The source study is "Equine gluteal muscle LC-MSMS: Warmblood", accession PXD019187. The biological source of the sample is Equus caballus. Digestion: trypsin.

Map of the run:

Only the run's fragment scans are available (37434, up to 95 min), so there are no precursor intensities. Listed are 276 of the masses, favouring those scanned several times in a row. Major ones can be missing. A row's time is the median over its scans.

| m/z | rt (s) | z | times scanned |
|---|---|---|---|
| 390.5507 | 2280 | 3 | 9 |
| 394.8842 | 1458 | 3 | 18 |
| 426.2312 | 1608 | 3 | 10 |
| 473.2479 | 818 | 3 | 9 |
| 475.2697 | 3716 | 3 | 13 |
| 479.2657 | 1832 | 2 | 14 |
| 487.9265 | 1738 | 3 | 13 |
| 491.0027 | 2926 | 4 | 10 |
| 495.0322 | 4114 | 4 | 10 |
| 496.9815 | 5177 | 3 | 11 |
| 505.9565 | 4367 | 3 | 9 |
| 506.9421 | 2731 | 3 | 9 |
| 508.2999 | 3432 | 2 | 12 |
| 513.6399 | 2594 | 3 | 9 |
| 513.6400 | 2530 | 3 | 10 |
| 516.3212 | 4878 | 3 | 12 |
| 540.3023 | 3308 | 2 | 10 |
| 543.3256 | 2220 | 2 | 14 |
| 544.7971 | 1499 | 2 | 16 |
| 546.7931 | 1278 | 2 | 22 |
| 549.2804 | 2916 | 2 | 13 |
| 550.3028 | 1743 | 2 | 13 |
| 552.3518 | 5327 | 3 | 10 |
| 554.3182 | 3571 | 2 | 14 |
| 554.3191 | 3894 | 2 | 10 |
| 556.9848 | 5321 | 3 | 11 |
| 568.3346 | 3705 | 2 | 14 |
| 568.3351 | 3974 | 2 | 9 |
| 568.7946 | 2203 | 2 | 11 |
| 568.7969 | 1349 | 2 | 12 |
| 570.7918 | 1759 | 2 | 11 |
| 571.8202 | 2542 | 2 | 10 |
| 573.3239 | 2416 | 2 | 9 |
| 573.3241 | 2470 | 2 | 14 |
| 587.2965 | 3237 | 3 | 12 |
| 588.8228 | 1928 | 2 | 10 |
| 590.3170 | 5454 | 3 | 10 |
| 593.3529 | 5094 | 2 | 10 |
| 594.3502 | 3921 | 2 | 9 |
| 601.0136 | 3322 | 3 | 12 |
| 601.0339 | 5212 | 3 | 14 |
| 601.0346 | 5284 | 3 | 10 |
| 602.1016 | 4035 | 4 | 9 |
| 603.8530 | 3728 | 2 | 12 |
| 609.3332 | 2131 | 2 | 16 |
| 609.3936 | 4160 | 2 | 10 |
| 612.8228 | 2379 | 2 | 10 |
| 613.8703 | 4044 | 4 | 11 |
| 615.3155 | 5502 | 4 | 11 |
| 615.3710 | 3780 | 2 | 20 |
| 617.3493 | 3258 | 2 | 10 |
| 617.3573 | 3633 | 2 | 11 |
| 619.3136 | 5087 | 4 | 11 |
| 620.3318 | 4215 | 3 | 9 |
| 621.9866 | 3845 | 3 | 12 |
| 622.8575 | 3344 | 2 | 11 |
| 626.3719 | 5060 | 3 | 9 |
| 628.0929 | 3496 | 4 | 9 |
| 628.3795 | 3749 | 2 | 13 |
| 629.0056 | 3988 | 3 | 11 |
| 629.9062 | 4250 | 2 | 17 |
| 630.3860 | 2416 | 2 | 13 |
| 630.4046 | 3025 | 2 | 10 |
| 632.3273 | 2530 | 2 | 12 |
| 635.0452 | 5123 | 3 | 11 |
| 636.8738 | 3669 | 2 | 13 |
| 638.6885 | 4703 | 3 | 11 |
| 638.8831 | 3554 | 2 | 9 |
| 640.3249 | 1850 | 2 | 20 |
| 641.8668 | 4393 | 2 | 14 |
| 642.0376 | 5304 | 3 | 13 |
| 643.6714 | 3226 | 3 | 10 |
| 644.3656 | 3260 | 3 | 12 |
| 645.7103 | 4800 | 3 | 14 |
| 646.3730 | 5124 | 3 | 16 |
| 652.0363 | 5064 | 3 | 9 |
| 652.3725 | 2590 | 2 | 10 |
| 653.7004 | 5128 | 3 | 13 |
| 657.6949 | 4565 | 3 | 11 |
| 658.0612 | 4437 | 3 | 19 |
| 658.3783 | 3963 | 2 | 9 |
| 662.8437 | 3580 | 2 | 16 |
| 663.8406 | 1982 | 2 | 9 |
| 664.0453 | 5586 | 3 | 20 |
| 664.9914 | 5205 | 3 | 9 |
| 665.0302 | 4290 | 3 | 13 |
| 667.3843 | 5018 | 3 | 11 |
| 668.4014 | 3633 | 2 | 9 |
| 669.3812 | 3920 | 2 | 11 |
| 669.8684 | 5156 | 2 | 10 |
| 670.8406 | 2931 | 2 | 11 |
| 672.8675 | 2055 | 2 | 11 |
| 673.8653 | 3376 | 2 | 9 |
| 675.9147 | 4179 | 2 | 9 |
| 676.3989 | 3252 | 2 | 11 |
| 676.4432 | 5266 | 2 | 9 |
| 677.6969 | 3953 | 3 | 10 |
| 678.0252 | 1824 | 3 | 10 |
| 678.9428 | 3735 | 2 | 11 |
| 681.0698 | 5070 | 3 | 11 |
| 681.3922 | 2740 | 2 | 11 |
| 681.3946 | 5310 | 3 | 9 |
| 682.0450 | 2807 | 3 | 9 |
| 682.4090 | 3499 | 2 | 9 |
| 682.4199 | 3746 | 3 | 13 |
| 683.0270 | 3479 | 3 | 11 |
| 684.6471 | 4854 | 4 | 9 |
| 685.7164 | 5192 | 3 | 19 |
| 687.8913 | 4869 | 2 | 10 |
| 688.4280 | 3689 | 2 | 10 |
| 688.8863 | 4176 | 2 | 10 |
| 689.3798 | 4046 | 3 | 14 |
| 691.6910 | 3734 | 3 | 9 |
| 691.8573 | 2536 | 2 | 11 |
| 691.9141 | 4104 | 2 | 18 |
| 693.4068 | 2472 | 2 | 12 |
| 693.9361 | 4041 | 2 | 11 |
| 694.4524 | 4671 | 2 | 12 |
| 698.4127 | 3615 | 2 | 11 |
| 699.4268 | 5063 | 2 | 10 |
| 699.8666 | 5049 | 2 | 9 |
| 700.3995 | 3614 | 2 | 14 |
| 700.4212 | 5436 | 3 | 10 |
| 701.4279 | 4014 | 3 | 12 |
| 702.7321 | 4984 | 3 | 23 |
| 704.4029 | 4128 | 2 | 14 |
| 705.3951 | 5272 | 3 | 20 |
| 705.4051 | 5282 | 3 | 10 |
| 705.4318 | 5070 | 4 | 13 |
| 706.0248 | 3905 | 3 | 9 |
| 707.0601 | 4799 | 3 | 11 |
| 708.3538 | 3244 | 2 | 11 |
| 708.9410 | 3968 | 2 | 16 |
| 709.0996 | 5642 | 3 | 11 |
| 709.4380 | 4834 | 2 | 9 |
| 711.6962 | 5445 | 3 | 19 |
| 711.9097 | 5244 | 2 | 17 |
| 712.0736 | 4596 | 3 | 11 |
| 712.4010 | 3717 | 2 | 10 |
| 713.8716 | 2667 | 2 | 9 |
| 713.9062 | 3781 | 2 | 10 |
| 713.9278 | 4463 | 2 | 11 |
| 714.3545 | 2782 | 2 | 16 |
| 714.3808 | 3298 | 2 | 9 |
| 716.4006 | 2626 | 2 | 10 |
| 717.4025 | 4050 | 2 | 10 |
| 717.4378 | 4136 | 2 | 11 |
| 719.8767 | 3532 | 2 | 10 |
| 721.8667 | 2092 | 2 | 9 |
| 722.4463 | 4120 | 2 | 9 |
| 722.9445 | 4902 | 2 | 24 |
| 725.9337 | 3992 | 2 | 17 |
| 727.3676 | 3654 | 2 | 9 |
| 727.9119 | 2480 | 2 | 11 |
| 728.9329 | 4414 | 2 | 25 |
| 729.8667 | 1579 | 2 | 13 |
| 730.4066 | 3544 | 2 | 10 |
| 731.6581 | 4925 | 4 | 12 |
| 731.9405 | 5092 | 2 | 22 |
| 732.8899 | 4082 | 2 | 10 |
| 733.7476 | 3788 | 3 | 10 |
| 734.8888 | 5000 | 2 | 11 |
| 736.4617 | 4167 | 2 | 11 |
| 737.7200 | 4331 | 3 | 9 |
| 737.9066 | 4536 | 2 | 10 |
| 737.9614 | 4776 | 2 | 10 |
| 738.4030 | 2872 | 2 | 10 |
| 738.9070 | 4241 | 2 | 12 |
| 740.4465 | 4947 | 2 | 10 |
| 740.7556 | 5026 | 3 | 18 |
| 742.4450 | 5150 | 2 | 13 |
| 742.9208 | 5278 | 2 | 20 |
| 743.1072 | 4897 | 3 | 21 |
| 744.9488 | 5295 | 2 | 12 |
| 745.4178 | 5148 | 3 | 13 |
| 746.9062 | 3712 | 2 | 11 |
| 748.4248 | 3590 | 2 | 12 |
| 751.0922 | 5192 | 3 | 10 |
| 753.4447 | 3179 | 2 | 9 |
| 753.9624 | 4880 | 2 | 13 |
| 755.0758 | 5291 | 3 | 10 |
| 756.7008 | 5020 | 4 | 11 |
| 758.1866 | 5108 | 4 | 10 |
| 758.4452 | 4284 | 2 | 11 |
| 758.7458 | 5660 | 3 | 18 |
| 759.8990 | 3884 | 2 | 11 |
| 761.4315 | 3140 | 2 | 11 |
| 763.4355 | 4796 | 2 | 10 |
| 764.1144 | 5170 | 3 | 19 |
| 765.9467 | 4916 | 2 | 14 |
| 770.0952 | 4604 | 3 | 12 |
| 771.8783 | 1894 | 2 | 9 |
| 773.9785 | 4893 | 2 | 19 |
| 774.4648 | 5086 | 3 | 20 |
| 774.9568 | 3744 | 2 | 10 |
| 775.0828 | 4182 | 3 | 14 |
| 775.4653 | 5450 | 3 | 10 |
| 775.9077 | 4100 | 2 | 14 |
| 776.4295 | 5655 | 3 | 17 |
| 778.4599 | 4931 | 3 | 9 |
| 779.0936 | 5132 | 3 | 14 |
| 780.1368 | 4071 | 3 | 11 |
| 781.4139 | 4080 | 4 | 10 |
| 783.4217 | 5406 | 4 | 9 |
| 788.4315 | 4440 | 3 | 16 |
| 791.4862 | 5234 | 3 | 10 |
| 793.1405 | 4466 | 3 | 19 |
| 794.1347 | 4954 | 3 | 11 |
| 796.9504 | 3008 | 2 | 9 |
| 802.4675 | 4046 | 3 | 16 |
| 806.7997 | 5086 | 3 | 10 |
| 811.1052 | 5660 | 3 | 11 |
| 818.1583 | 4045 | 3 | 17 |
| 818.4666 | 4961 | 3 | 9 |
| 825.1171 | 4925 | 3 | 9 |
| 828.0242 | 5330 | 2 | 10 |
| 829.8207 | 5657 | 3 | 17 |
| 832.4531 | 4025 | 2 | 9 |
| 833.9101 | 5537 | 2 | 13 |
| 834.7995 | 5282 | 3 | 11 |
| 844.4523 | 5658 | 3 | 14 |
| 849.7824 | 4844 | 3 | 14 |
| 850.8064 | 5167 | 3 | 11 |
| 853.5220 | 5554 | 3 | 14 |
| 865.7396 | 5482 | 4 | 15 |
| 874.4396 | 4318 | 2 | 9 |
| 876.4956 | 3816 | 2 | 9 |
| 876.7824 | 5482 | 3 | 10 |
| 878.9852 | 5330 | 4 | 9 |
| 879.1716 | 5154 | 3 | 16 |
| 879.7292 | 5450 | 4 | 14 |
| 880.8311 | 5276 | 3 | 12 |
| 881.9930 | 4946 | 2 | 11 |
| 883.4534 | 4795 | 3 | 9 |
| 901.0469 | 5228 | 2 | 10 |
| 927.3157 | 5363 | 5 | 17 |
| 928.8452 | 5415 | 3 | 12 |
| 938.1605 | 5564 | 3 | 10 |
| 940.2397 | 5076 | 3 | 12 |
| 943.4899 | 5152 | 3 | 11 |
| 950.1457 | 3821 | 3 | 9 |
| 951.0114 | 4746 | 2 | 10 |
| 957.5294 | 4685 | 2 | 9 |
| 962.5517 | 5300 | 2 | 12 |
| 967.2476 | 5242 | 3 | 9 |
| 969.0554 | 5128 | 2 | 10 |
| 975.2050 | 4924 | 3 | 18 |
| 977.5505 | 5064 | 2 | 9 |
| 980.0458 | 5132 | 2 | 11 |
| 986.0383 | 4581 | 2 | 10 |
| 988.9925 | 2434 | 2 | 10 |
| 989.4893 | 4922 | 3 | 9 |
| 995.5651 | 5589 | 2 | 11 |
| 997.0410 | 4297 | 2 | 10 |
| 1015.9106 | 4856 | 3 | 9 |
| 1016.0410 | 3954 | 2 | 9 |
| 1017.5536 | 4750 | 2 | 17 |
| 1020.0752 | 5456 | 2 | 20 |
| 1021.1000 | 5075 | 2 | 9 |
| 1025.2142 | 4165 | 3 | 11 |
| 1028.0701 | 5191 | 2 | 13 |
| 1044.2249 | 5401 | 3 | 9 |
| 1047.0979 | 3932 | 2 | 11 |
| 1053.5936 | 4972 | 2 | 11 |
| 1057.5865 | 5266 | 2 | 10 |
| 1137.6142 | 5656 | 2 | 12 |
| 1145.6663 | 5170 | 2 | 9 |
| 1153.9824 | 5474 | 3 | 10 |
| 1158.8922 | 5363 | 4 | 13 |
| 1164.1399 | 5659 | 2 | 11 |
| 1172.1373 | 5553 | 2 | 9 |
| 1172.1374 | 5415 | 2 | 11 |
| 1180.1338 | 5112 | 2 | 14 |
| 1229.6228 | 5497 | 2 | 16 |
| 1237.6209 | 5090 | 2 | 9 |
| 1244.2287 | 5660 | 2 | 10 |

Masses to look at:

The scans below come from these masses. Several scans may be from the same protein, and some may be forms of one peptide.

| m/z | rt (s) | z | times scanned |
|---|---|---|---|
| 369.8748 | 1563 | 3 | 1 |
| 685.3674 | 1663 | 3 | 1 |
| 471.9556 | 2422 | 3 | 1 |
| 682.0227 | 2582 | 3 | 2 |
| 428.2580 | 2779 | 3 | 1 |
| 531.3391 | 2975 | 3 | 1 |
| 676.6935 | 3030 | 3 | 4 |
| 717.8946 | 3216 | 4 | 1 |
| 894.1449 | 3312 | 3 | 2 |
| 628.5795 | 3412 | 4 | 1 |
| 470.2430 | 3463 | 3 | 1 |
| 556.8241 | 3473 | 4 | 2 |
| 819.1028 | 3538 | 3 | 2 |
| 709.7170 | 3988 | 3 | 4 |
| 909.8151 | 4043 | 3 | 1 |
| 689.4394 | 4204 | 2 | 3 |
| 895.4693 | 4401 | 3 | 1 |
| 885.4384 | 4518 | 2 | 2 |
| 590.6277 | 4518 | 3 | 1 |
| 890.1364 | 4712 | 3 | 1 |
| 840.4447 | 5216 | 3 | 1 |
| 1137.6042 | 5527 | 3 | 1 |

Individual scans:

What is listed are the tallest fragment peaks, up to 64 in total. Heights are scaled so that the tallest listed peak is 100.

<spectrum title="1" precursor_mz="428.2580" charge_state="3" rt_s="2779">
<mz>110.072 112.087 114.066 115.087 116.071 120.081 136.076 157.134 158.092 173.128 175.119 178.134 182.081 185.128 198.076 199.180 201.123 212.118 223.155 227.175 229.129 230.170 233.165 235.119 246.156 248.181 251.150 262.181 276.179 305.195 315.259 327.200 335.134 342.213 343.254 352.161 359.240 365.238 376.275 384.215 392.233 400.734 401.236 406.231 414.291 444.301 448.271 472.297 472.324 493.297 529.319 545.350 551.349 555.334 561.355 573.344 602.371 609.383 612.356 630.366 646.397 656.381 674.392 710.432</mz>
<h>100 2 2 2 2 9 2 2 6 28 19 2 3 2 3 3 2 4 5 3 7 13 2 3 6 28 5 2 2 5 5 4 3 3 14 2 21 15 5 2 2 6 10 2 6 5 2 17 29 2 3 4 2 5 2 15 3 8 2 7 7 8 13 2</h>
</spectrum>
Peptide: (tmt)-LETTHLLAR [0.99]
Assignments: {"imm. H": 110.072, "imm. R-NH3": 112.087, "int LA-CO": 157.134, "y1-NH3": 158.092, "y1": 175.119, "int LA": 185.128, "int LL-CO": 199.180, "int HL-CO": 223.155, "int LL": 227.175, "y2-NH3": 229.129, "intact tag": 230.170, "y2": 246.156, "int HL": 251.150, "y5²⁺": 305.195, "a1": 315.259, "y3-NH3": 342.213, "b1": 343.254, "y3": 359.240, "b5²⁺": 406.231, "a2": 444.301, "b2": 472.297, "y4": 472.324, "a3": 545.350, "b3-H2O": 555.334, "b3": 573.344, "y5": 609.383, "a4": 646.397, "b4-H2O": 656.381, "b4": 674.392, "y6": 710.432}

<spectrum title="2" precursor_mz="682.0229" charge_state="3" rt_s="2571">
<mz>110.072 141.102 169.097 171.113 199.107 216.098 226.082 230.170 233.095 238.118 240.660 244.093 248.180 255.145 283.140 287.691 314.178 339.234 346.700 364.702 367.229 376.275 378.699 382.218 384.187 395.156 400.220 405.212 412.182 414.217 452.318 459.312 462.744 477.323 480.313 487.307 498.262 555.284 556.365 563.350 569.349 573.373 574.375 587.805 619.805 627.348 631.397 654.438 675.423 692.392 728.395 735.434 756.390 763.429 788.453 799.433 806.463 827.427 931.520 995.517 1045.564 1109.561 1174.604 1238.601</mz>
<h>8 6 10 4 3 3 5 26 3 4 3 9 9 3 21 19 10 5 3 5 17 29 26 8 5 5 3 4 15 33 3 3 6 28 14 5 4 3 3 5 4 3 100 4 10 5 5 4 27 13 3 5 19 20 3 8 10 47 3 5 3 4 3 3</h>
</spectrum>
Peptide: (tmt)-HLM(ox)EAPANEMTPTK(tmt) [0.99]
Assignments: {"imm. H": 110.072, "int AP-CO": 141.102, "int AP": 169.097, "int TP-CO": 171.113, "int TP": 199.107, "int NE-CO": 216.098, "int NE-H2O": 226.082, "intact tag": 230.170, "int MT": 233.095, "b2²⁺": 240.660, "int NE": 244.093, "int PAN": 283.140, "y3²⁺": 287.691, "b3²⁺": 314.178, "a1": 339.234, "b1": 367.229, "y1": 376.275, "b4²⁺": 378.699, "b5-H2O²⁺": 405.212, "int PANE": 412.182, "b5²⁺": 414.217, "a2": 452.318, "y2-H2O": 459.312, "b6²⁺": 462.744, "y2": 477.323, "b2": 480.313, "b7²⁺": 498.262, "b8²⁺": 555.284, "y3-H2O": 556.365, "b3-CH4SO": 563.350, "y3": 574.375, "b9²⁺": 619.805, "b3": 627.348, "y4": 675.423, "b4-CH4SO": 692.392, "a4": 728.395, "b4": 756.390, "b5-CH4SO": 763.429, "y5-H2O": 788.453, "a5": 799.433, "y5": 806.463, "b5": 827.427, "b7-CH4SO": 931.520, "b7": 995.517, "b8-CH4SO": 1045.564, "b8": 1109.561, "b9-CH4SO": 1174.604, "b9": 1238.601}

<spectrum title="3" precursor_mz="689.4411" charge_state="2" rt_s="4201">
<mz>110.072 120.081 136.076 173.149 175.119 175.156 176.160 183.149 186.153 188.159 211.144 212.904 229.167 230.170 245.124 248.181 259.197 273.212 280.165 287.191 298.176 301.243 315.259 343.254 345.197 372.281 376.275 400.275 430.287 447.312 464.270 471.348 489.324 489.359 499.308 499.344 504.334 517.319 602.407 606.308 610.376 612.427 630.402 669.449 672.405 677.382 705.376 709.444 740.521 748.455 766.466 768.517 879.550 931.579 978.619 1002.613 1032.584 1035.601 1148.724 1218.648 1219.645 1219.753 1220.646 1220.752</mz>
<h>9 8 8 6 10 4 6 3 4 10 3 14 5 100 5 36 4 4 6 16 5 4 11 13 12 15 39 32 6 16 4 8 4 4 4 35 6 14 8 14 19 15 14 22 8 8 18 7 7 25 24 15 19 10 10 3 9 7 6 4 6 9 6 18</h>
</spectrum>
Peptide: (tmt)-GLVLGVYAK(tmt) [0.99]
Assignments: {"imm. Y": 136.076, "intact tag": 230.170, "a1": 259.197, "b1": 287.191, "a2": 372.281, "y1": 376.275, "b2": 400.275, "y2-NH3": 430.287, "y2": 447.312, "a3": 471.348, "b3": 499.344, "y3": 610.376, "b4": 612.427, "b5": 669.449, "y4": 709.444, "a6": 740.521, "y5": 766.466, "b6": 768.517, "y6": 879.550, "b7": 931.579, "y7": 978.619, "b8": 1002.613}
Likely co-fragmented peptide: (tmt)-LSSLPFQK(tmt), charge 2, m/z 689.42; its peaks: y2 504.334, b3 517.319, b4 630.402, y4 748.455, y7 1035.601

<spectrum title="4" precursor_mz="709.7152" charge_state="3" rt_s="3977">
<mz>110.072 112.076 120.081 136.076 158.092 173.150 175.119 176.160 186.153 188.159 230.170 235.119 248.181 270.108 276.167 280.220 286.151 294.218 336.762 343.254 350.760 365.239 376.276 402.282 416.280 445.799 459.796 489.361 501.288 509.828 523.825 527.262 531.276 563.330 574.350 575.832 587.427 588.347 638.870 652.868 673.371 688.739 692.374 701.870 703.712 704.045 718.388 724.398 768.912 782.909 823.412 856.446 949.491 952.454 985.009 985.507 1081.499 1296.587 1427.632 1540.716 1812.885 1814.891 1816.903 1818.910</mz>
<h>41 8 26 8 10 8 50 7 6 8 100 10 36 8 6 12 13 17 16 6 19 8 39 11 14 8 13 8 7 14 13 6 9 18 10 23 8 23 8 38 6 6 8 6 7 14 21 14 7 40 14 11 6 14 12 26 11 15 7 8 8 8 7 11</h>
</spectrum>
Peptide: (tmt)-K(tmt)LMSQEEMEFIQR [0.99]
Assignments: {"imm. F": 120.081, "y1-NH3": 158.092, "y1": 175.119, "intact tag": 230.170, "y2-NH3": 286.151, "b1²⁺": 294.218, "b2²⁺": 350.760, "b3²⁺": 416.280, "b4²⁺": 459.796, "b5²⁺": 523.825, "y4": 563.330, "b1": 587.427, "b6²⁺": 588.347, "b7²⁺": 652.868, "y5": 692.374, "p-H2O³⁺": 703.712, "p-NH3³⁺": 704.045, "b8²⁺": 718.388, "b9²⁺": 782.909, "y6": 823.412, "b10²⁺": 856.446, "y7": 952.454, "y8": 1081.499, "y10": 1296.587, "y11": 1427.632, "y12": 1540.716}

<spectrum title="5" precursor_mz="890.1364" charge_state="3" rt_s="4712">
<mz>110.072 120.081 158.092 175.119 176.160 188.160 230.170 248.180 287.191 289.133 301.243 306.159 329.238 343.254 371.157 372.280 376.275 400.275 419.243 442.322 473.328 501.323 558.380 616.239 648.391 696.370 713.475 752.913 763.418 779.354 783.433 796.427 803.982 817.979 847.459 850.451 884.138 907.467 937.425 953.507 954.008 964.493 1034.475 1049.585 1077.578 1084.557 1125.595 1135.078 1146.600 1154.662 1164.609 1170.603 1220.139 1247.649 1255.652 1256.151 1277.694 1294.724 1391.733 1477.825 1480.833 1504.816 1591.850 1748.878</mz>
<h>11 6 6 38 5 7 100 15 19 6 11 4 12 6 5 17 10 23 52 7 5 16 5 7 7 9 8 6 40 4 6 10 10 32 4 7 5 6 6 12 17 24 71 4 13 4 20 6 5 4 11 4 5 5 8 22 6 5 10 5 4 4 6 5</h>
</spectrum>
Peptide: (tmt)-GITFDSGGISIK(tmt)PSANMDLMR [0.99]
Assignments: {"imm. F": 120.081, "y1-NH3": 158.092, "y1": 175.119, "intact tag": 230.170, "b1": 287.191, "y2-NH3": 289.133, "y2": 306.159, "a2": 372.280, "b2": 400.275, "y3": 419.243, "a3": 473.328, "b3": 501.323, "int SIK(tmt)": 558.380, "int PSANMD": 616.239, "b4": 648.391, "y10²⁺": 696.370, "y11²⁺": 752.913, "b5": 763.418, "y6": 779.354, "y12²⁺": 796.427, "b12²⁺": 817.979, "b6": 850.451, "p-H2O³⁺": 884.138, "b7": 907.467, "y8": 937.425, "y16²⁺": 953.507, "y16²⁺ isotope": 954.008, "b8": 964.493, "y9": 1034.475, "a9": 1049.585, "b9": 1077.578, "y18²⁺": 1084.557, "b18²⁺": 1125.595, "y19²⁺": 1135.078, "b10-H2O": 1146.600, "b10": 1164.609, "b20²⁺": 1247.649, "b11": 1277.694, "y10": 1391.733, "y11": 1504.816, "y12": 1591.850}

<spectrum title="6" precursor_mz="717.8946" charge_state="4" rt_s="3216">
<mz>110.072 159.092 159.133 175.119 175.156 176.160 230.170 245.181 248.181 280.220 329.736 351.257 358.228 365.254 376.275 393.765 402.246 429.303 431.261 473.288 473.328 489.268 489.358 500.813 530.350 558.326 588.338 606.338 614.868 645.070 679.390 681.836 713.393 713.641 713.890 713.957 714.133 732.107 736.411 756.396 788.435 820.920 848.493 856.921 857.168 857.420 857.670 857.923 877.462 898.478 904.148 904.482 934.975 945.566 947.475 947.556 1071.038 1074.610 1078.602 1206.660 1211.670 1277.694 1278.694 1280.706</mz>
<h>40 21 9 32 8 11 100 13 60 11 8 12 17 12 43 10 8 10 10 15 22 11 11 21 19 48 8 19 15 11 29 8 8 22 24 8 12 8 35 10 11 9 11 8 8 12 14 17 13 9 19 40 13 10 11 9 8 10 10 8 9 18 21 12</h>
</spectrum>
Peptide: (tmt)-K(tmt)AAGVDDLENWHEGK(tmt)ENIR [0.99]
Assignments: {"imm. H": 110.072, "imm. W": 159.092, "y1": 175.119, "intact tag": 230.170, "b2²⁺": 329.736, "b3²⁺": 365.254, "b4²⁺": 393.765, "y3": 402.246, "y6²⁺": 473.288, "b6²⁺": 500.813, "b7²⁺": 558.326, "y8²⁺": 606.338, "b8²⁺": 614.868, "b9²⁺": 679.390, "p-H2O⁴⁺": 713.393, "p-NH3⁴⁺": 713.641, "p-NH3⁴⁺ isotope": 713.890, "p-NH3⁴⁺ 2nd isotope": 714.133, "b10²⁺": 736.411, "y10²⁺": 756.396, "y11²⁺": 820.920, "y12²⁺": 877.462, "y13²⁺": 934.975, "y6": 945.566, "y7": 1074.610, "y8": 1211.670}
Likely co-fragmented peptide: (tmt)-QMVETELK(tmt), charge 2, m/z 718.41; its peaks: y1 376.275, b2 489.268, y2 489.358, b3 588.338, y5 848.493, b6 947.475, y6 947.556, y7 1078.602

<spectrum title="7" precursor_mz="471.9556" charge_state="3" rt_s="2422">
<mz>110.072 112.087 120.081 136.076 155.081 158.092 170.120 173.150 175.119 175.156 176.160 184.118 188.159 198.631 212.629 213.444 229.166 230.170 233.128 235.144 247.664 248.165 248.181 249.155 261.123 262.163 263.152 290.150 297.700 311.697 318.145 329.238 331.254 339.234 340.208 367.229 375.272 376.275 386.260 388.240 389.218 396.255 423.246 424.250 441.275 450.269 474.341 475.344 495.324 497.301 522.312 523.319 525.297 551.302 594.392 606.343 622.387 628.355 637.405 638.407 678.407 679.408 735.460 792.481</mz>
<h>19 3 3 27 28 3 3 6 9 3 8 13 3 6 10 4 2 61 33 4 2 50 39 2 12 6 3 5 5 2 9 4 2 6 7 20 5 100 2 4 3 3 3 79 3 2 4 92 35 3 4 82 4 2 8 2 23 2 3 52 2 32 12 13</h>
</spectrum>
Peptide: (tmt)-HQLVLAM(ox)K(tmt) [0.55] / something unlisted [0.45]
Assignments: {"imm. H": 110.072, "b1²⁺": 184.118, "intact tag": 230.170, "a1": 339.234, "b1": 367.229, "y1": 376.275}

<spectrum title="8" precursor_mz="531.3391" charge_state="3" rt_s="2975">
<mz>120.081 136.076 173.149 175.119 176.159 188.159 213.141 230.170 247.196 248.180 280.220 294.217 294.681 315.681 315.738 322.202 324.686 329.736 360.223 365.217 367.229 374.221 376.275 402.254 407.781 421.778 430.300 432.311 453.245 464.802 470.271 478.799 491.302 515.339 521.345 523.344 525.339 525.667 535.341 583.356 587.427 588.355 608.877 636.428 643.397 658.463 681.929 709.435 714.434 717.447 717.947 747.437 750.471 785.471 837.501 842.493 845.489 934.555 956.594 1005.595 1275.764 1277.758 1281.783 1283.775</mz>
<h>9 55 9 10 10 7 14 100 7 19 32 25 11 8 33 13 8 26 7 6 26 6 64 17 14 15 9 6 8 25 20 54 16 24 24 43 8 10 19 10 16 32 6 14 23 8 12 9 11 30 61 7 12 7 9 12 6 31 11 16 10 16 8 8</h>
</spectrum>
Peptide: (tmt)-K(tmt)APSNLFK(tmt) [0.99]
Assignments: {"imm. F": 120.081, "intact tag": 230.170, "b1²⁺": 294.217, "b2²⁺": 329.736, "y4-NH3²⁺": 367.229, "y1": 376.275, "b4²⁺": 421.778, "b5²⁺": 478.799, "y2": 523.344, "p-H2O³⁺": 525.339, "p-NH3³⁺": 525.667, "b6²⁺": 535.341, "b1": 587.427, "b7²⁺": 608.877, "y3": 636.428, "b2": 658.463, "y4": 750.471, "y5": 837.501, "y6": 934.555, "b5": 956.594, "y7": 1005.595}
Likely co-fragmented peptide: (tmt)-TAIQAAGYPDK(tmt), charge 3, m/z 531.64; its peaks: b2 402.254, y2 491.302, b3 515.339, y3 588.355, b4 643.397, b5 714.434, b6 785.471, b7 842.493

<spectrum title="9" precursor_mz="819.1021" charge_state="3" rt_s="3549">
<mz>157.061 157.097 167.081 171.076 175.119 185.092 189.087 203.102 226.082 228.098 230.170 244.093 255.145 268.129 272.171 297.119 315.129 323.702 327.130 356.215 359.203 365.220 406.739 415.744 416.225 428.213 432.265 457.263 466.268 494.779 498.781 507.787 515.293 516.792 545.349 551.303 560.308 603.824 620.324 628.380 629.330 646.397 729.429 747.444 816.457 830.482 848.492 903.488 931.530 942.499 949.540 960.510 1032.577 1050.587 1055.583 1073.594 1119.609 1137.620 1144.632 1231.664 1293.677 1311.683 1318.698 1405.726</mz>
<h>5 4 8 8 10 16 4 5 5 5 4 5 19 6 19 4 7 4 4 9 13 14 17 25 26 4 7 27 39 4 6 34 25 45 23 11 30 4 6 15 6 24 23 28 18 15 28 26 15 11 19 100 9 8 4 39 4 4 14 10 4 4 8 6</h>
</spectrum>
Peptide: (tmt)-TTITTTTTSSSALGSSTIVGSPR [0.99]
Assignments: {"int VG": 157.097, "int SP-H2O": 167.081, "int TS-H2O": 171.076, "y1": 175.119, "int SP": 185.092, "int TS": 189.087, "int TT": 203.102, "intact tag": 230.170, "y2-NH3": 255.145, "y2": 272.171, "y3": 359.203, "y7²⁺": 365.220, "y4": 416.225, "b2": 432.265, "y5": 515.293, "b3": 545.349, "y6": 628.380, "b4": 646.397, "y7": 729.429, "b5": 747.444, "y8": 816.457, "b6-H2O": 830.482, "b6": 848.492, "y9": 903.488, "b7-H2O": 931.530, "y10-H2O": 942.499, "b7": 949.540, "y10": 960.510, "b8-H2O": 1032.577, "b8": 1050.587, "y11-H2O": 1055.583, "y11": 1073.594, "b9-H2O": 1119.609, "b9": 1137.620, "y12": 1144.632, "y13": 1231.664, "b11-H2O": 1293.677, "b11": 1311.683, "y14": 1318.698, "y15": 1405.726}

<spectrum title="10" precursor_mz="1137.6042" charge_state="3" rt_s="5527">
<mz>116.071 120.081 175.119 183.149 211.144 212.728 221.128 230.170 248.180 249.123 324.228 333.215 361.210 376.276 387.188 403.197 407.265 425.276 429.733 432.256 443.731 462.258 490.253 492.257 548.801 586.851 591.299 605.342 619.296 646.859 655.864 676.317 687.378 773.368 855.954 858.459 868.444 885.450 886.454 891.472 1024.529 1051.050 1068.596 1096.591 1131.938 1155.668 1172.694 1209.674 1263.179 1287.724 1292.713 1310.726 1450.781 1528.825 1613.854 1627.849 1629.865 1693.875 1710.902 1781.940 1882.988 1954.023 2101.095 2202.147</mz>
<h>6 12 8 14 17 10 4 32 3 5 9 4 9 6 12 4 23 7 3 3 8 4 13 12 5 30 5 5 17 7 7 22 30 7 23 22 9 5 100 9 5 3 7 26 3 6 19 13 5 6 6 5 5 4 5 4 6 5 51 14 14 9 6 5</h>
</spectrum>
Peptide: (tmt)-MEEGPLPLLTFATAPYYDQK(tmt)PGTSGLR [0.99]
Assignments: {"imm. F": 120.081, "y1": 175.119, "int PL-CO": 183.149, "int PL": 211.144, "int TF-CO": 221.128, "intact tag": 230.170, "int TF": 249.123, "int LPL": 324.228, "a1": 333.215, "b1": 361.210, "int PLLT": 425.276, "y4": 432.256, "a2": 462.258, "b2": 490.253, "y9²⁺": 586.851, "a3": 591.299, "b3": 619.296, "b4": 676.317, "y7": 687.378, "b5": 773.368, "y13²⁺": 855.954, "a6": 858.459, "b6-H2O": 868.444, "b6": 886.454, "y14²⁺": 891.472, "int PYYDQK(tmt)": 1024.529, "y17²⁺": 1051.050, "a8": 1068.596, "b8": 1096.591, "p-NH3³⁺": 1131.938, "y9-NH3": 1155.668, "y9": 1172.694, "b9": 1209.674, "y21²⁺": 1263.179, "y10": 1287.724, "b10-H2O": 1292.713, "b10": 1310.726, "y11": 1450.781, "b12": 1528.825, "y12": 1613.854, "b13": 1629.865, "y13-NH3": 1693.875, "y13": 1710.902, "y14": 1781.940, "y15": 1882.988, "y16": 1954.023, "y17": 2101.095, "y18": 2202.147}

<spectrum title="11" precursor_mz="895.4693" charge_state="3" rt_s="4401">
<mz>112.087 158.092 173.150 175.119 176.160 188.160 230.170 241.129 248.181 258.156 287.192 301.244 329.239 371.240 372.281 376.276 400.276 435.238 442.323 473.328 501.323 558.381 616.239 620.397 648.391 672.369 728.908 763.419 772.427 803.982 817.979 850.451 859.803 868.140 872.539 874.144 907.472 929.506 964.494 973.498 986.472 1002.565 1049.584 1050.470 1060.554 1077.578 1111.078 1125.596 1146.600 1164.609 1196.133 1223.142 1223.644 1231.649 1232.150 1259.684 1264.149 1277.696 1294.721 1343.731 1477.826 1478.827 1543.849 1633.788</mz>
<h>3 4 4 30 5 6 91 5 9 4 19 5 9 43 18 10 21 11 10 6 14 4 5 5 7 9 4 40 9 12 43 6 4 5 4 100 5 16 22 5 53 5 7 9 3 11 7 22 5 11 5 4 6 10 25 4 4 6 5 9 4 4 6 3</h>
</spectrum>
Relative to scan 5, the neutral mass is about 16.00 Da heavier. The peaks in common include that scan's b7, b8, b9, b10, b11, b12²⁺, b18²⁺ and y1. Shifted by that mass: that scan's y3 to 435.238, y9 to 1050.470.
Peptide: (tmt)-GITFDSGGISIK(tmt)PSANMDLM(ox)R [0.95]
Assignments: {"imm. R-NH3": 112.087, "y1-NH3": 158.092, "y1": 175.119, "intact tag": 230.170, "y2-CH4SO": 258.156, "b1": 287.192, "y3-CH4SO": 371.240, "a2": 372.281, "b2": 400.276, "y3": 435.238, "a3": 473.328, "b3": 501.323, "int SIK(tmt)": 558.381, "int PSANMD": 616.239, "a4": 620.397, "b4": 648.391, "b5": 763.419, "b12²⁺": 817.979, "b6": 850.451, "p-CH4SO³⁺": 874.144, "b7": 907.472, "b8": 964.494, "y9-CH4SO": 986.472, "b16²⁺": 1002.565, "a9": 1049.584, "y9": 1050.470, "b9": 1077.578, "b18²⁺": 1125.596, "b10-H2O": 1146.600, "b10": 1164.609, "b11-H2O": 1259.684, "b11": 1277.696, "y10-CH4SO": 1343.731, "y12-CH4SO": 1543.849}

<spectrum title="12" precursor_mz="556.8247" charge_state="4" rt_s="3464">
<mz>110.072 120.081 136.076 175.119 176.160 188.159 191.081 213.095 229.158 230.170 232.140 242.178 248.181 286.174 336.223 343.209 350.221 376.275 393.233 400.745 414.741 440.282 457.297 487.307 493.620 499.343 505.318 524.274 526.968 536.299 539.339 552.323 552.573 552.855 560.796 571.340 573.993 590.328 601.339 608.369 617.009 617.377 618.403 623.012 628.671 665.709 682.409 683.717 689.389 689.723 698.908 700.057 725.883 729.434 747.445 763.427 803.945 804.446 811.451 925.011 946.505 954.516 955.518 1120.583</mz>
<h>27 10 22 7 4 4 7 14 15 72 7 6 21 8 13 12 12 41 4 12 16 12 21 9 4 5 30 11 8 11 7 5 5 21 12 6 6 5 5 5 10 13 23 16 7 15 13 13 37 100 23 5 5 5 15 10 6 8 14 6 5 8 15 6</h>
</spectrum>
Peptide: (tmt)-ARIEEYEK(tmt)ELEK(tmt) [0.99]
Assignments: {"imm. Y": 136.076, "b2²⁺": 229.158, "intact tag": 230.170, "b4²⁺": 350.221, "y1": 376.275, "b5²⁺": 414.741, "b2-NH3": 440.282, "y2-H2O": 487.307, "y2": 505.318, "b9³⁺": 536.299, "p-NH3⁴⁺": 552.573, "y5²⁺": 552.855, "b7²⁺": 560.796, "b10³⁺": 573.993, "y6-H2O²⁺": 608.369, "b11³⁺": 617.009, "y6²⁺": 617.377, "y3": 618.403, "b4-NH3": 682.409, "y7²⁺": 698.908, "y4-H2O": 729.434, "y4": 747.445, "y8²⁺": 763.427, "b9²⁺": 803.945, "b9²⁺ isotope": 804.446, "b5-NH3": 811.451, "b11²⁺": 925.011, "b7": 1120.583}

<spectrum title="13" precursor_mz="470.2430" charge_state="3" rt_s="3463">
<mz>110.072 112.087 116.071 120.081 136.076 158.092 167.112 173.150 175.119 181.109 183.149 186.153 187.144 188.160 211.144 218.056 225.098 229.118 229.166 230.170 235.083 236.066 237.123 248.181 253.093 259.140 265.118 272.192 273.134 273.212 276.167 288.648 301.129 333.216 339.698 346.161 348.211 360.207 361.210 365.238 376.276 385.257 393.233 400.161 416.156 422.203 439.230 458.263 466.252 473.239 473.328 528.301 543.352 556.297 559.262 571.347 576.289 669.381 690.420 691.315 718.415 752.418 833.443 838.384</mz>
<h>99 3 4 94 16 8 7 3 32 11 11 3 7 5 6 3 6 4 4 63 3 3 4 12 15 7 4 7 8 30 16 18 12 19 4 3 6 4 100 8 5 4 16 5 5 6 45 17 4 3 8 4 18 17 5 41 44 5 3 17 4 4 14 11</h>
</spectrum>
Peptide: (tmt)-MPLFDHYTR [0.99]
Assignments: {"imm. H": 110.072, "imm. R-NH3": 112.087, "imm. F": 120.081, "imm. Y": 136.076, "y1-NH3": 158.092, "y1": 175.119, "int PL-CO": 183.149, "int PL": 211.144, "int DH-CO": 225.098, "intact tag": 230.170, "int YT-CO": 237.123, "int DH": 253.093, "y2-NH3": 259.140, "int YT": 265.118, "int HY-CO": 273.134, "y2": 276.167, "y4²⁺": 288.648, "int HY": 301.129, "a1": 333.216, "y5²⁺": 346.161, "b1": 361.210, "int FDH": 400.161, "int DHY": 416.156, "y3-NH3": 422.203, "y3": 439.230, "b2": 458.263, "int PLFD": 473.239, "a3": 543.352, "y4-NH3": 559.262, "b3": 571.347, "y4": 576.289, "a4": 690.420, "y5": 691.315, "b4": 718.415, "b5": 833.443, "y6": 838.384}

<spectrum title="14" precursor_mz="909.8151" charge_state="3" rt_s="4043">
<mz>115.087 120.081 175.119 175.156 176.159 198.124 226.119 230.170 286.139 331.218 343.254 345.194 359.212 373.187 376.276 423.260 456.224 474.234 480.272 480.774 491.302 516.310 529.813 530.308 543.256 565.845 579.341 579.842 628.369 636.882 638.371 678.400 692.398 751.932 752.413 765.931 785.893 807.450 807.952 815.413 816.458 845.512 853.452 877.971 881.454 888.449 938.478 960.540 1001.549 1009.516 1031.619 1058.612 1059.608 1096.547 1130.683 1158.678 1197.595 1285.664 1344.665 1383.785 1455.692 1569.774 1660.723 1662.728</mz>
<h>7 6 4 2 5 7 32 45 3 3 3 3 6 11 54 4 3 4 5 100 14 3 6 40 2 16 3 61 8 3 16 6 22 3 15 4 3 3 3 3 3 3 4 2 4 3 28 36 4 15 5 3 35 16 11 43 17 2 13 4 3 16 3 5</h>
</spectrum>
Peptide: (tmt)-EK(tmt)EDVVPQFTSAGENFDK(tmt) [0.99]
Assignments: {"imm. F": 120.081, "int PQ-CO": 198.124, "int PQ": 226.119, "intact tag": 230.170, "a1": 331.218, "b1": 359.212, "int PQF": 373.187, "y1": 376.276, "b3²⁺": 423.260, "int PQFT": 474.234, "b4²⁺": 480.774, "y2": 491.302, "b5²⁺": 530.308, "b6²⁺": 579.842, "b7²⁺": 628.369, "y3": 638.371, "b8²⁺": 692.398, "y4": 752.413, "b9²⁺": 765.931, "b10-H2O²⁺": 807.450, "b10-H2O²⁺ isotope": 807.952, "b10²⁺": 816.458, "b3": 845.512, "y5": 881.454, "y6": 938.478, "b4": 960.540, "y7": 1009.516, "a5": 1031.619, "b5": 1059.608, "y8": 1096.547, "a6": 1130.683, "b6": 1158.678, "y9": 1197.595, "y10": 1344.665, "b8": 1383.785, "y11-NH3": 1455.692, "y12": 1569.774}

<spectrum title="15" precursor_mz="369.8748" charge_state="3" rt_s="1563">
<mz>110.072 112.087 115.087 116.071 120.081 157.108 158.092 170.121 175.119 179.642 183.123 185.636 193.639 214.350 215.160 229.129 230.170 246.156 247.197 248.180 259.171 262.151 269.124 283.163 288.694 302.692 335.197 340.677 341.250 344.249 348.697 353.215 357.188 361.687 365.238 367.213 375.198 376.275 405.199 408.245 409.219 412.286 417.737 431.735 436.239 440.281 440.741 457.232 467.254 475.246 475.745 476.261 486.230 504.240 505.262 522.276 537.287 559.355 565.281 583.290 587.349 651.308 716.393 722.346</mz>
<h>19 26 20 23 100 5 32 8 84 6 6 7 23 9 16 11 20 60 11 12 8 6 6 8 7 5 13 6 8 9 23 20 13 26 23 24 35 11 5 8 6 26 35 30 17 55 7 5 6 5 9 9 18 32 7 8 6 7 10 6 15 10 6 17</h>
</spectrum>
Peptide: (tmt)-RAFEEAR [0.90] / (tmt)-RFAEEAR [0.10]
More than one sequence is compatible with the scan.
Assignments (first sequence): {"imm. R-NH3": 112.087, "imm. F": 120.081, "y1-H2O": 157.108, "y1-NH3": 158.092, "y1": 175.119, "b1²⁺": 193.639, "y2-NH3": 229.129, "intact tag": 230.170, "y2": 246.156, "b3²⁺": 302.692, "y3-H2O": 357.188, "b4²⁺": 367.213, "y3": 375.198, "b5²⁺": 431.735, "b2-NH3": 440.281, "b6²⁺": 467.254, "y4-H2O": 486.230, "y4": 504.240, "b3-NH3": 587.349, "y5": 651.308, "b4-NH3": 716.393, "y6": 722.346}

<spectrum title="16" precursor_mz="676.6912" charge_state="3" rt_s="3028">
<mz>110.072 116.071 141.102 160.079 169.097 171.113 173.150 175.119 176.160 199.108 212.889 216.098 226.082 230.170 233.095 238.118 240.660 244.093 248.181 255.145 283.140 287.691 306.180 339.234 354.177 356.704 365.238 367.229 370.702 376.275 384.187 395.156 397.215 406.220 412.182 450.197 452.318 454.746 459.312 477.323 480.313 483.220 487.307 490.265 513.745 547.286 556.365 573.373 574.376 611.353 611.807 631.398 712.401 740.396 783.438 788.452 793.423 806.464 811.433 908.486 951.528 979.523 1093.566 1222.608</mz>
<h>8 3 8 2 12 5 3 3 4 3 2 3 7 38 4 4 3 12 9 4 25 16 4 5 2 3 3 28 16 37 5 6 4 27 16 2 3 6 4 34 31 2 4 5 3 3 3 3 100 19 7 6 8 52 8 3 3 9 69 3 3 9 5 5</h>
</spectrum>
Against scan 2, this peptide measures about 16.00 Da lighter. Recurring here: that scan's b1, b2, b2²⁺, y1, y2, y3, y3²⁺ and y5. Moved by the same mass, divided by the ion's charge: scan 2's b3 to 611.353, b3²⁺ to 306.180, b4 to 740.396, b4²⁺ to 370.702, b5 to 811.433.
Peptide: (tmt)-HLMEAPANEMTPTK(tmt) [0.99]
Assignments: {"imm. H": 110.072, "int AP-CO": 141.102, "int AP": 169.097, "int TP-CO": 171.113, "int TP": 199.108, "int NE-CO": 216.098, "int NE-H2O": 226.082, "intact tag": 230.170, "int MT": 233.095, "b2²⁺": 240.660, "int NE": 244.093, "int PAN": 283.140, "y3²⁺": 287.691, "b3²⁺": 306.180, "a1": 339.234, "int APAN": 354.177, "b1": 367.229, "b4²⁺": 370.702, "y1": 376.275, "b5-H2O²⁺": 397.215, "b5²⁺": 406.220, "int PANE": 412.182, "a2": 452.318, "b6²⁺": 454.746, "y2-H2O": 459.312, "y2": 477.323, "b2": 480.313, "b7²⁺": 490.265, "b8²⁺": 547.286, "y3-H2O": 556.365, "y3": 574.376, "b3": 611.353, "b9²⁺": 611.807, "a4": 712.401, "b4": 740.396, "a5": 783.438, "y5-H2O": 788.452, "b5-H2O": 793.423, "y5": 806.464, "b5": 811.433, "b6": 908.486, "a7": 951.528, "b7": 979.523, "b8": 1093.566, "b9": 1222.608}

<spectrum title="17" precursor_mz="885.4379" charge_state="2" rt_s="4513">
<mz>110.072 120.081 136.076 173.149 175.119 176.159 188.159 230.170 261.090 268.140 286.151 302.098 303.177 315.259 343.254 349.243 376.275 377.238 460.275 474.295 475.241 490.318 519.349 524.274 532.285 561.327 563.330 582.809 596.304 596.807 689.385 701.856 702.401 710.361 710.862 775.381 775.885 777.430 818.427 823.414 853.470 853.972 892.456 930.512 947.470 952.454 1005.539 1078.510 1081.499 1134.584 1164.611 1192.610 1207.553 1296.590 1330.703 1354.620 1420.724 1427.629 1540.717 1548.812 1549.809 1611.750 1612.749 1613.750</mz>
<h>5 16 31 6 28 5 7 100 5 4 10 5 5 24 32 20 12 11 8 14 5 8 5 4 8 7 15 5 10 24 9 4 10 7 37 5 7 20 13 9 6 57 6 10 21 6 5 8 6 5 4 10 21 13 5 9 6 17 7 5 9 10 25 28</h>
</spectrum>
Compared with scan 4, the neutral mass is about 357.26 Da lighter. Recurring here: that scan's y1, y4, y6, y7, y8, y10 and y11.
Peptide: (tmt)-LMSQEEMEFIQR [0.99]
Assignments: {"imm. F": 120.081, "y1": 175.119, "intact tag": 230.170, "y2-NH3": 286.151, "y2": 303.177, "a1": 315.259, "b1": 343.254, "b2": 474.295, "b3": 561.327, "y4": 563.330, "b4": 689.385, "b5": 818.427, "y6": 823.414, "b6": 947.470, "y7": 952.454, "b7": 1078.510, "y8": 1081.499, "b8": 1207.553, "y10": 1296.590, "b9": 1354.620, "y11": 1427.629}
Likely co-fragmented peptide: (tmt)-FM(ox)IELDGTENK(tmt), charge 2, m/z 885.97; its peaks: y1 376.275, y2 490.318, b2 524.274, y5 777.430, y6 892.456, y7 1005.539, y8 1134.584

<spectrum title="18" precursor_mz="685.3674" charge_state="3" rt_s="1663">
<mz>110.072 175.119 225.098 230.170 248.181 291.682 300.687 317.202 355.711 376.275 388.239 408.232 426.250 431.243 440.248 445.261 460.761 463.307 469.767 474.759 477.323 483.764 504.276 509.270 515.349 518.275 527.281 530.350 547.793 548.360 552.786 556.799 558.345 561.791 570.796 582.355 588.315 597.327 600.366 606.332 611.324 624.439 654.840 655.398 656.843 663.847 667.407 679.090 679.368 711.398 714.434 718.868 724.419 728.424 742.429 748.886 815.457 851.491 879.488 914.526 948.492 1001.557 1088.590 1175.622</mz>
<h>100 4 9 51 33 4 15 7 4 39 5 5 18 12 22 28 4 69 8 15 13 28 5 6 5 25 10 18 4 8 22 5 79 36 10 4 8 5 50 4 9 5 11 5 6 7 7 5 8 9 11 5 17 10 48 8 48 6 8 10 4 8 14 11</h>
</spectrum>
Peptide: (tmt)-SAGLPSHSSSVSQHSK(tmt) [0.99]
Assignments: {"imm. H": 110.072, "int SH": 225.098, "intact tag": 230.170, "y3-H2O²⁺": 291.682, "y3²⁺": 300.687, "b1": 317.202, "y4-H2O²⁺": 355.711, "y1": 376.275, "b2": 388.239, "y5²⁺": 408.232, "b7-H2O²⁺": 431.243, "b7²⁺": 440.248, "b3": 445.261, "y2": 463.307, "b8-H2O²⁺": 474.759, "b8²⁺": 483.764, "b9-H2O²⁺": 518.275, "b9²⁺": 527.281, "a4": 530.350, "b4": 558.345, "b10-H2O²⁺": 561.791, "b10²⁺": 570.796, "y3-H2O": 582.355, "y9²⁺": 588.315, "y3": 600.366, "b11-H2O²⁺": 611.324, "b12-H2O²⁺": 654.840, "b5": 655.398, "y10²⁺": 656.843, "b12²⁺": 663.847, "p-H2O³⁺": 679.368, "y4-NH3": 711.398, "a6": 714.434, "b13-H2O²⁺": 718.868, "b6-H2O": 724.419, "y4": 728.424, "b6": 742.429, "y12²⁺": 748.886, "y5": 815.457, "a7": 851.491, "b7": 879.488, "y6": 914.526, "y7": 1001.557, "y8": 1088.590, "y9": 1175.622}

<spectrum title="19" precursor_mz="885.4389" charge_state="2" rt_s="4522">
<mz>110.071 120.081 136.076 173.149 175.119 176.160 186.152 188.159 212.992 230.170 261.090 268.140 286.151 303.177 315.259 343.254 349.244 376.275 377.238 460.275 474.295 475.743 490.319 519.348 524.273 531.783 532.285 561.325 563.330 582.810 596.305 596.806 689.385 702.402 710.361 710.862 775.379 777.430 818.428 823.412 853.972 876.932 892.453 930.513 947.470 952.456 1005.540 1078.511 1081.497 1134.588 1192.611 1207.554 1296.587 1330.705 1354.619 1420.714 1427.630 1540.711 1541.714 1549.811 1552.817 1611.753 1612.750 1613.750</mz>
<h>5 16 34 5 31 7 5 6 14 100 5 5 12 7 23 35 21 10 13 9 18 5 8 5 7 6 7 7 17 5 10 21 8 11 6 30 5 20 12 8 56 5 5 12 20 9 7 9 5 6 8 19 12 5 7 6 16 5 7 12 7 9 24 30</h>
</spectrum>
Same precursor as scan 17 and at about the same time. The peaks in common include scan 17's y1, y2, y4, y6, y7, y8, y10 and y11.
Peptide: (tmt)-LMSQEEMEFIQR [0.99]
Assignments: {"imm. F": 120.081, "y1": 175.119, "intact tag": 230.170, "y2-NH3": 286.151, "y2": 303.177, "a1": 315.259, "b1": 343.254, "b2": 474.295, "b3": 561.325, "y4": 563.330, "b4": 689.385, "b5": 818.428, "y6": 823.412, "p-NH3²⁺": 876.932, "b6": 947.470, "y7": 952.456, "b7": 1078.511, "y8": 1081.497, "b8": 1207.554, "y10": 1296.587, "b9": 1354.619, "y11": 1427.630}
Likely co-fragmented peptide: (tmt)-FM(ox)IELDGTENK(tmt), charge 2, m/z 885.97; its peaks: y1 376.275, y2 490.319, b2 524.273, y5 777.430, y6 892.453, y7 1005.540, y8 1134.588

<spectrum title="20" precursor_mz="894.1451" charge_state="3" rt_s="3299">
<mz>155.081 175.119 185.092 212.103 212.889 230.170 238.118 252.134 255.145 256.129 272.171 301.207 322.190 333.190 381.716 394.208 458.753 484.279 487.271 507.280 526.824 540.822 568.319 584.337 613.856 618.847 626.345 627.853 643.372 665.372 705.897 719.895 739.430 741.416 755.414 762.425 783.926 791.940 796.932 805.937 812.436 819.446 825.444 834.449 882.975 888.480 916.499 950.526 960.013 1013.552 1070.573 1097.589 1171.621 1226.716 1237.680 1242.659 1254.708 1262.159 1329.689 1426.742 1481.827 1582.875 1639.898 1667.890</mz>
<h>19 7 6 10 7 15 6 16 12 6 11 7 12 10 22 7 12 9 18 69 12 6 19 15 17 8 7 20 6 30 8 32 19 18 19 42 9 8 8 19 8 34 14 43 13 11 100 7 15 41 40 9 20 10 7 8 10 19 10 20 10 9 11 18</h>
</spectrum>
Peptide: (tmt)-AADRLPNLSSPSATGPPGPPPGAAPR [0.99]
Assignments: {"int GP": 155.081, "y1": 175.119, "int SP": 185.092, "int PN": 212.103, "intact tag": 230.170, "int PSA-H2O": 238.118, "int GPP": 252.134, "y2-NH3": 255.145, "int PSA": 256.129, "y2": 272.171, "b1": 301.207, "b4²⁺": 322.190, "y7²⁺": 333.190, "y8²⁺": 381.716, "int PPGAA": 394.208, "y10²⁺": 458.753, "b7²⁺": 484.279, "b3": 487.271, "y11²⁺": 507.280, "b8²⁺": 540.822, "y6": 568.319, "b9²⁺": 584.337, "b10-H2O²⁺": 618.847, "b4-NH3": 626.345, "b10²⁺": 627.853, "b4": 643.372, "y7": 665.372, "b12²⁺": 719.895, "b5-NH3": 739.430, "b13²⁺": 755.414, "y8": 762.425, "b14-H2O²⁺": 796.932, "b14²⁺": 805.937, "y9": 819.446, "b15-H2O²⁺": 825.444, "b15²⁺": 834.449, "b16²⁺": 882.975, "p-NH3³⁺": 888.480, "y10": 916.499, "b7-NH3": 950.526, "b18²⁺": 960.013, "y11": 1013.552, "y12": 1070.573, "y23²⁺": 1097.589, "y13": 1171.621, "a10": 1226.716, "b10-NH3": 1237.680, "y14": 1242.659, "b10": 1254.708, "y15": 1329.689, "y16": 1426.742, "a15": 1639.898, "b15": 1667.890}

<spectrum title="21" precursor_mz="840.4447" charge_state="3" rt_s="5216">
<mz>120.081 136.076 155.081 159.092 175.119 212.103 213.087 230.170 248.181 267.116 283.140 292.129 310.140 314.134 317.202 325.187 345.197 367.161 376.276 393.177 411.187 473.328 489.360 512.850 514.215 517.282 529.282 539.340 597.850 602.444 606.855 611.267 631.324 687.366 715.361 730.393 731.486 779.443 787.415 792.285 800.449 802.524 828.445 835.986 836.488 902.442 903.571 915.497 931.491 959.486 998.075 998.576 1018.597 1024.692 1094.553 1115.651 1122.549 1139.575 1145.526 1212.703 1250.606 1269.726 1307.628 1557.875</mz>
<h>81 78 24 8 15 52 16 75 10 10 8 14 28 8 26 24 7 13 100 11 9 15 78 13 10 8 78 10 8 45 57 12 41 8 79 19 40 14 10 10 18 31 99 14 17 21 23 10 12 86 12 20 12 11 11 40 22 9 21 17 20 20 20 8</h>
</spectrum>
Peptide: (tmt)-SPDWLMYQGPPDTAEIIK(tmt) [0.99]
Assignments: {"imm. Y": 136.076, "int GP": 155.081, "imm. W": 159.092, "int PD": 213.087, "intact tag": 230.170, "int QGP": 283.140, "int YQ": 292.129, "int PPD": 310.140, "int PDT": 314.134, "b1": 317.202, "int GPPD": 367.161, "y1": 376.276, "int PPDT": 411.187, "y2": 489.360, "int PDTAE": 514.215, "b3": 529.282, "y9-H2O²⁺": 597.850, "y3": 602.444, "y9²⁺": 606.855, "int PPDTAE": 611.267, "a4": 687.366, "b4": 715.361, "y4": 731.486, "a5": 800.449, "y5": 802.524, "b5": 828.445, "y6": 903.571, "a6": 931.491, "b6": 959.486, "y7": 1018.597, "a7": 1094.553, "y8": 1115.651, "b7": 1122.549, "y9": 1212.703, "b8": 1250.606, "y10": 1269.726, "b9": 1307.628}

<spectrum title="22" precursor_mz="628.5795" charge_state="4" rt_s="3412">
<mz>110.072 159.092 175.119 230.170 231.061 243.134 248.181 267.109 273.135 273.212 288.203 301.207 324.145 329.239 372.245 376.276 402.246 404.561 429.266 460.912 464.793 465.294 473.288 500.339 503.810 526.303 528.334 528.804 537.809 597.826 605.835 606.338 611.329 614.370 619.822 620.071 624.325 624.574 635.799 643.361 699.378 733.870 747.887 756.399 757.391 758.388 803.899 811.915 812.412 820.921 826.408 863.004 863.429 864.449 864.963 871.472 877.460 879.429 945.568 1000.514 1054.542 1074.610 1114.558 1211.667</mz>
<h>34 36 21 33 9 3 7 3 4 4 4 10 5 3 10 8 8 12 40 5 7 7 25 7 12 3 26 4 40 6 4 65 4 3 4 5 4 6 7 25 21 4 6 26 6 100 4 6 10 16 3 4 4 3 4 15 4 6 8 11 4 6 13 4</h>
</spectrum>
Relative to scan 6, this peptide measures about 357.26 Da lighter. Shared peaks include that scan's y6, y6²⁺, y7, y8, y8²⁺, y10²⁺, y11²⁺ and y12²⁺.
Peptide: (tmt)-AAGVDDLENWHEGK(tmt)ENIR [0.99]
Assignments: {"imm. H": 110.072, "imm. W": 159.092, "y1": 175.119, "intact tag": 230.170, "int DD": 231.061, "int LE": 243.134, "int HE": 267.109, "a1": 273.212, "y2": 288.203, "b1": 301.207, "int WH": 324.145, "b2": 372.245, "y3": 402.246, "y8³⁺": 404.561, "b3": 429.266, "y6²⁺": 473.288, "a4": 500.339, "b4": 528.334, "y7-H2O²⁺": 528.804, "y7²⁺": 537.809, "y8-NH3²⁺": 597.826, "y8²⁺": 606.338, "p-NH3⁴⁺": 624.325, "p-NH3⁴⁺ isotope": 624.574, "b5": 643.361, "y9²⁺": 699.378, "y10-NH3²⁺": 747.887, "y10²⁺": 756.399, "b6": 758.388, "y11-H2O²⁺": 811.915, "y11-H2O²⁺ isotope": 812.412, "y11²⁺": 820.921, "b7": 871.472, "y12²⁺": 877.460, "y6": 945.568, "b8": 1000.514, "y7": 1074.610, "b9": 1114.558, "y8": 1211.667}

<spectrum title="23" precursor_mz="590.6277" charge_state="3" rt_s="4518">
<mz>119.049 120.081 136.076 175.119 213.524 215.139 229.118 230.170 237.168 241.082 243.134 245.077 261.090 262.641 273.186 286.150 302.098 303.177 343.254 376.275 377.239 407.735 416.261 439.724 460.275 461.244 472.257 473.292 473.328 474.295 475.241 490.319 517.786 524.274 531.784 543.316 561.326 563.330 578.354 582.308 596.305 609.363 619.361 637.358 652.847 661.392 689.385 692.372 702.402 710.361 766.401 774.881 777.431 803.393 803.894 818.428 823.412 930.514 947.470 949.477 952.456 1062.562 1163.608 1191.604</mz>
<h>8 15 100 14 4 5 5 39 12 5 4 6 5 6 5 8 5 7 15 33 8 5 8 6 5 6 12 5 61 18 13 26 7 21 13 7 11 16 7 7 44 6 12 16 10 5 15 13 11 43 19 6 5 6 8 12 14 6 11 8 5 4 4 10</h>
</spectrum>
Same neutral mass as scan 17, at another charge and at about the same time. Recurring here: scan 17's b4, b5, b6, y1, y2, y4, y6 and y7.
Peptide: (tmt)-LMSQEEMEFIQR [0.99]
Assignments: {"imm. F": 120.081, "y1": 175.119, "intact tag": 230.170, "y2-NH3": 286.150, "y2": 303.177, "b1": 343.254, "y3": 416.261, "b2": 474.295, "b3-H2O": 543.316, "b3": 561.326, "y4": 563.330, "a4": 661.392, "b4": 689.385, "y5": 692.372, "b5": 818.428, "y6": 823.412, "b6": 947.470, "y7": 952.456}
Likely co-fragmented peptide: (tmt)-FM(ox)IELDGTENK(tmt), charge 3, m/z 590.98; its peaks: y1 376.275, y2 490.319, b2 524.274, y3 619.361, b3 637.358, b4 766.401, y5 777.431

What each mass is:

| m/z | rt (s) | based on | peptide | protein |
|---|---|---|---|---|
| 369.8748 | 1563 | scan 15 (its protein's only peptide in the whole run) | (tmt)-RAFEEAR | NEXN (rests on one peptide) |
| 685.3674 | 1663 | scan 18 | (tmt)-SAGLPSHSSSVSQHSK(tmt) | Mitochondrial 28S ribosomal protein S360-like protein (K9K2V8) |
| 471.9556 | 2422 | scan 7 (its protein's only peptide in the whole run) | (tmt)-HQLVLAM(ox)K(tmt) (uncertain) | TTC28, if the peptide is right (rests on one peptide) |
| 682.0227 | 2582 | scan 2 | (tmt)-HLM(ox)EAPANEMTPTK(tmt) | LAP3 |
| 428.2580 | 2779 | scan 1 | (tmt)-LETTHLLAR | SDR39U1 |
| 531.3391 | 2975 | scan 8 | (tmt)-K(tmt)APSNLFK(tmt) | CAPN2 |
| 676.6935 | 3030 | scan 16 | (tmt)-HLMEAPANEMTPTK(tmt) | LAP3 |
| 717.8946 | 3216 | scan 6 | (tmt)-K(tmt)AAGVDDLENWHEGK(tmt)ENIR | LAP3 |
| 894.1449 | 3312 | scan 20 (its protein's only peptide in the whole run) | (tmt)-AADRLPNLSSPSATGPPGPPPGAAPR | TOM1 (rests on one peptide) |
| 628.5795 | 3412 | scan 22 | (tmt)-AAGVDDLENWHEGK(tmt)ENIR | LAP3 |
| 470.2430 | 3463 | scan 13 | (tmt)-MPLFDHYTR | LAP3 |
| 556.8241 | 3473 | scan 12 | (tmt)-ARIEEYEK(tmt)ELEK(tmt) | ATP5PD |
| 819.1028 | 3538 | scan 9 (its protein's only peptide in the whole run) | (tmt)-TTITTTTTSSSALGSSTIVGSPR | MYADM (rests on one peptide) |
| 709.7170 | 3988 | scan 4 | (tmt)-K(tmt)LMSQEEMEFIQR | Mitochondrial 28S ribosomal protein S360-like protein (K9K2V8) |
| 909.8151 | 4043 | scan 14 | (tmt)-EK(tmt)EDVVPQFTSAGENFDK(tmt) | LAP3 |
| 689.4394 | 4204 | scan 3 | (tmt)-GLVLGVYAK(tmt) | LAP3 |
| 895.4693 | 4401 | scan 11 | (tmt)-GITFDSGGISIK(tmt)PSANMDLM(ox)R | LAP3 |
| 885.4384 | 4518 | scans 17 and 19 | (tmt)-LMSQEEMEFIQR | Mitochondrial 28S ribosomal protein S360-like protein (K9K2V8) |
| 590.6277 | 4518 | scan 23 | (tmt)-LMSQEEMEFIQR | Mitochondrial 28S ribosomal protein S360-like protein (K9K2V8) |
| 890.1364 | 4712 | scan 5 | (tmt)-GITFDSGGISIK(tmt)PSANMDLMR | LAP3 |
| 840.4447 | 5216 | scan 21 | (tmt)-SPDWLMYQGPPDTAEIIK(tmt) | Mitochondrial 28S ribosomal protein S360-like protein (K9K2V8) |
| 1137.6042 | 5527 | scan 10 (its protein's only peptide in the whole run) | (tmt)-MEEGPLPLLTFATAPYYDQK(tmt)PGTSGLR | PGM1 (rests on one peptide) |

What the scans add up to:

- Scans 2, 3, 5, 6, 11, 13, 14, 16 and 22: 7 peptides of Cytosol aminopeptidase (LAP3, A0A3Q2HRL1). These scans cover residues 61-87, 130-148, 227-240, 309-329 and 458-466 of its 545 residues.
- Scans 4, 17, 18, 19, 21 and 23: 4 peptides of Mitochondrial 28S ribosomal protein S360-like protein (K9K2V8). These scans cover residues 38-53, 57-74 and 83-95 of its 99 residues.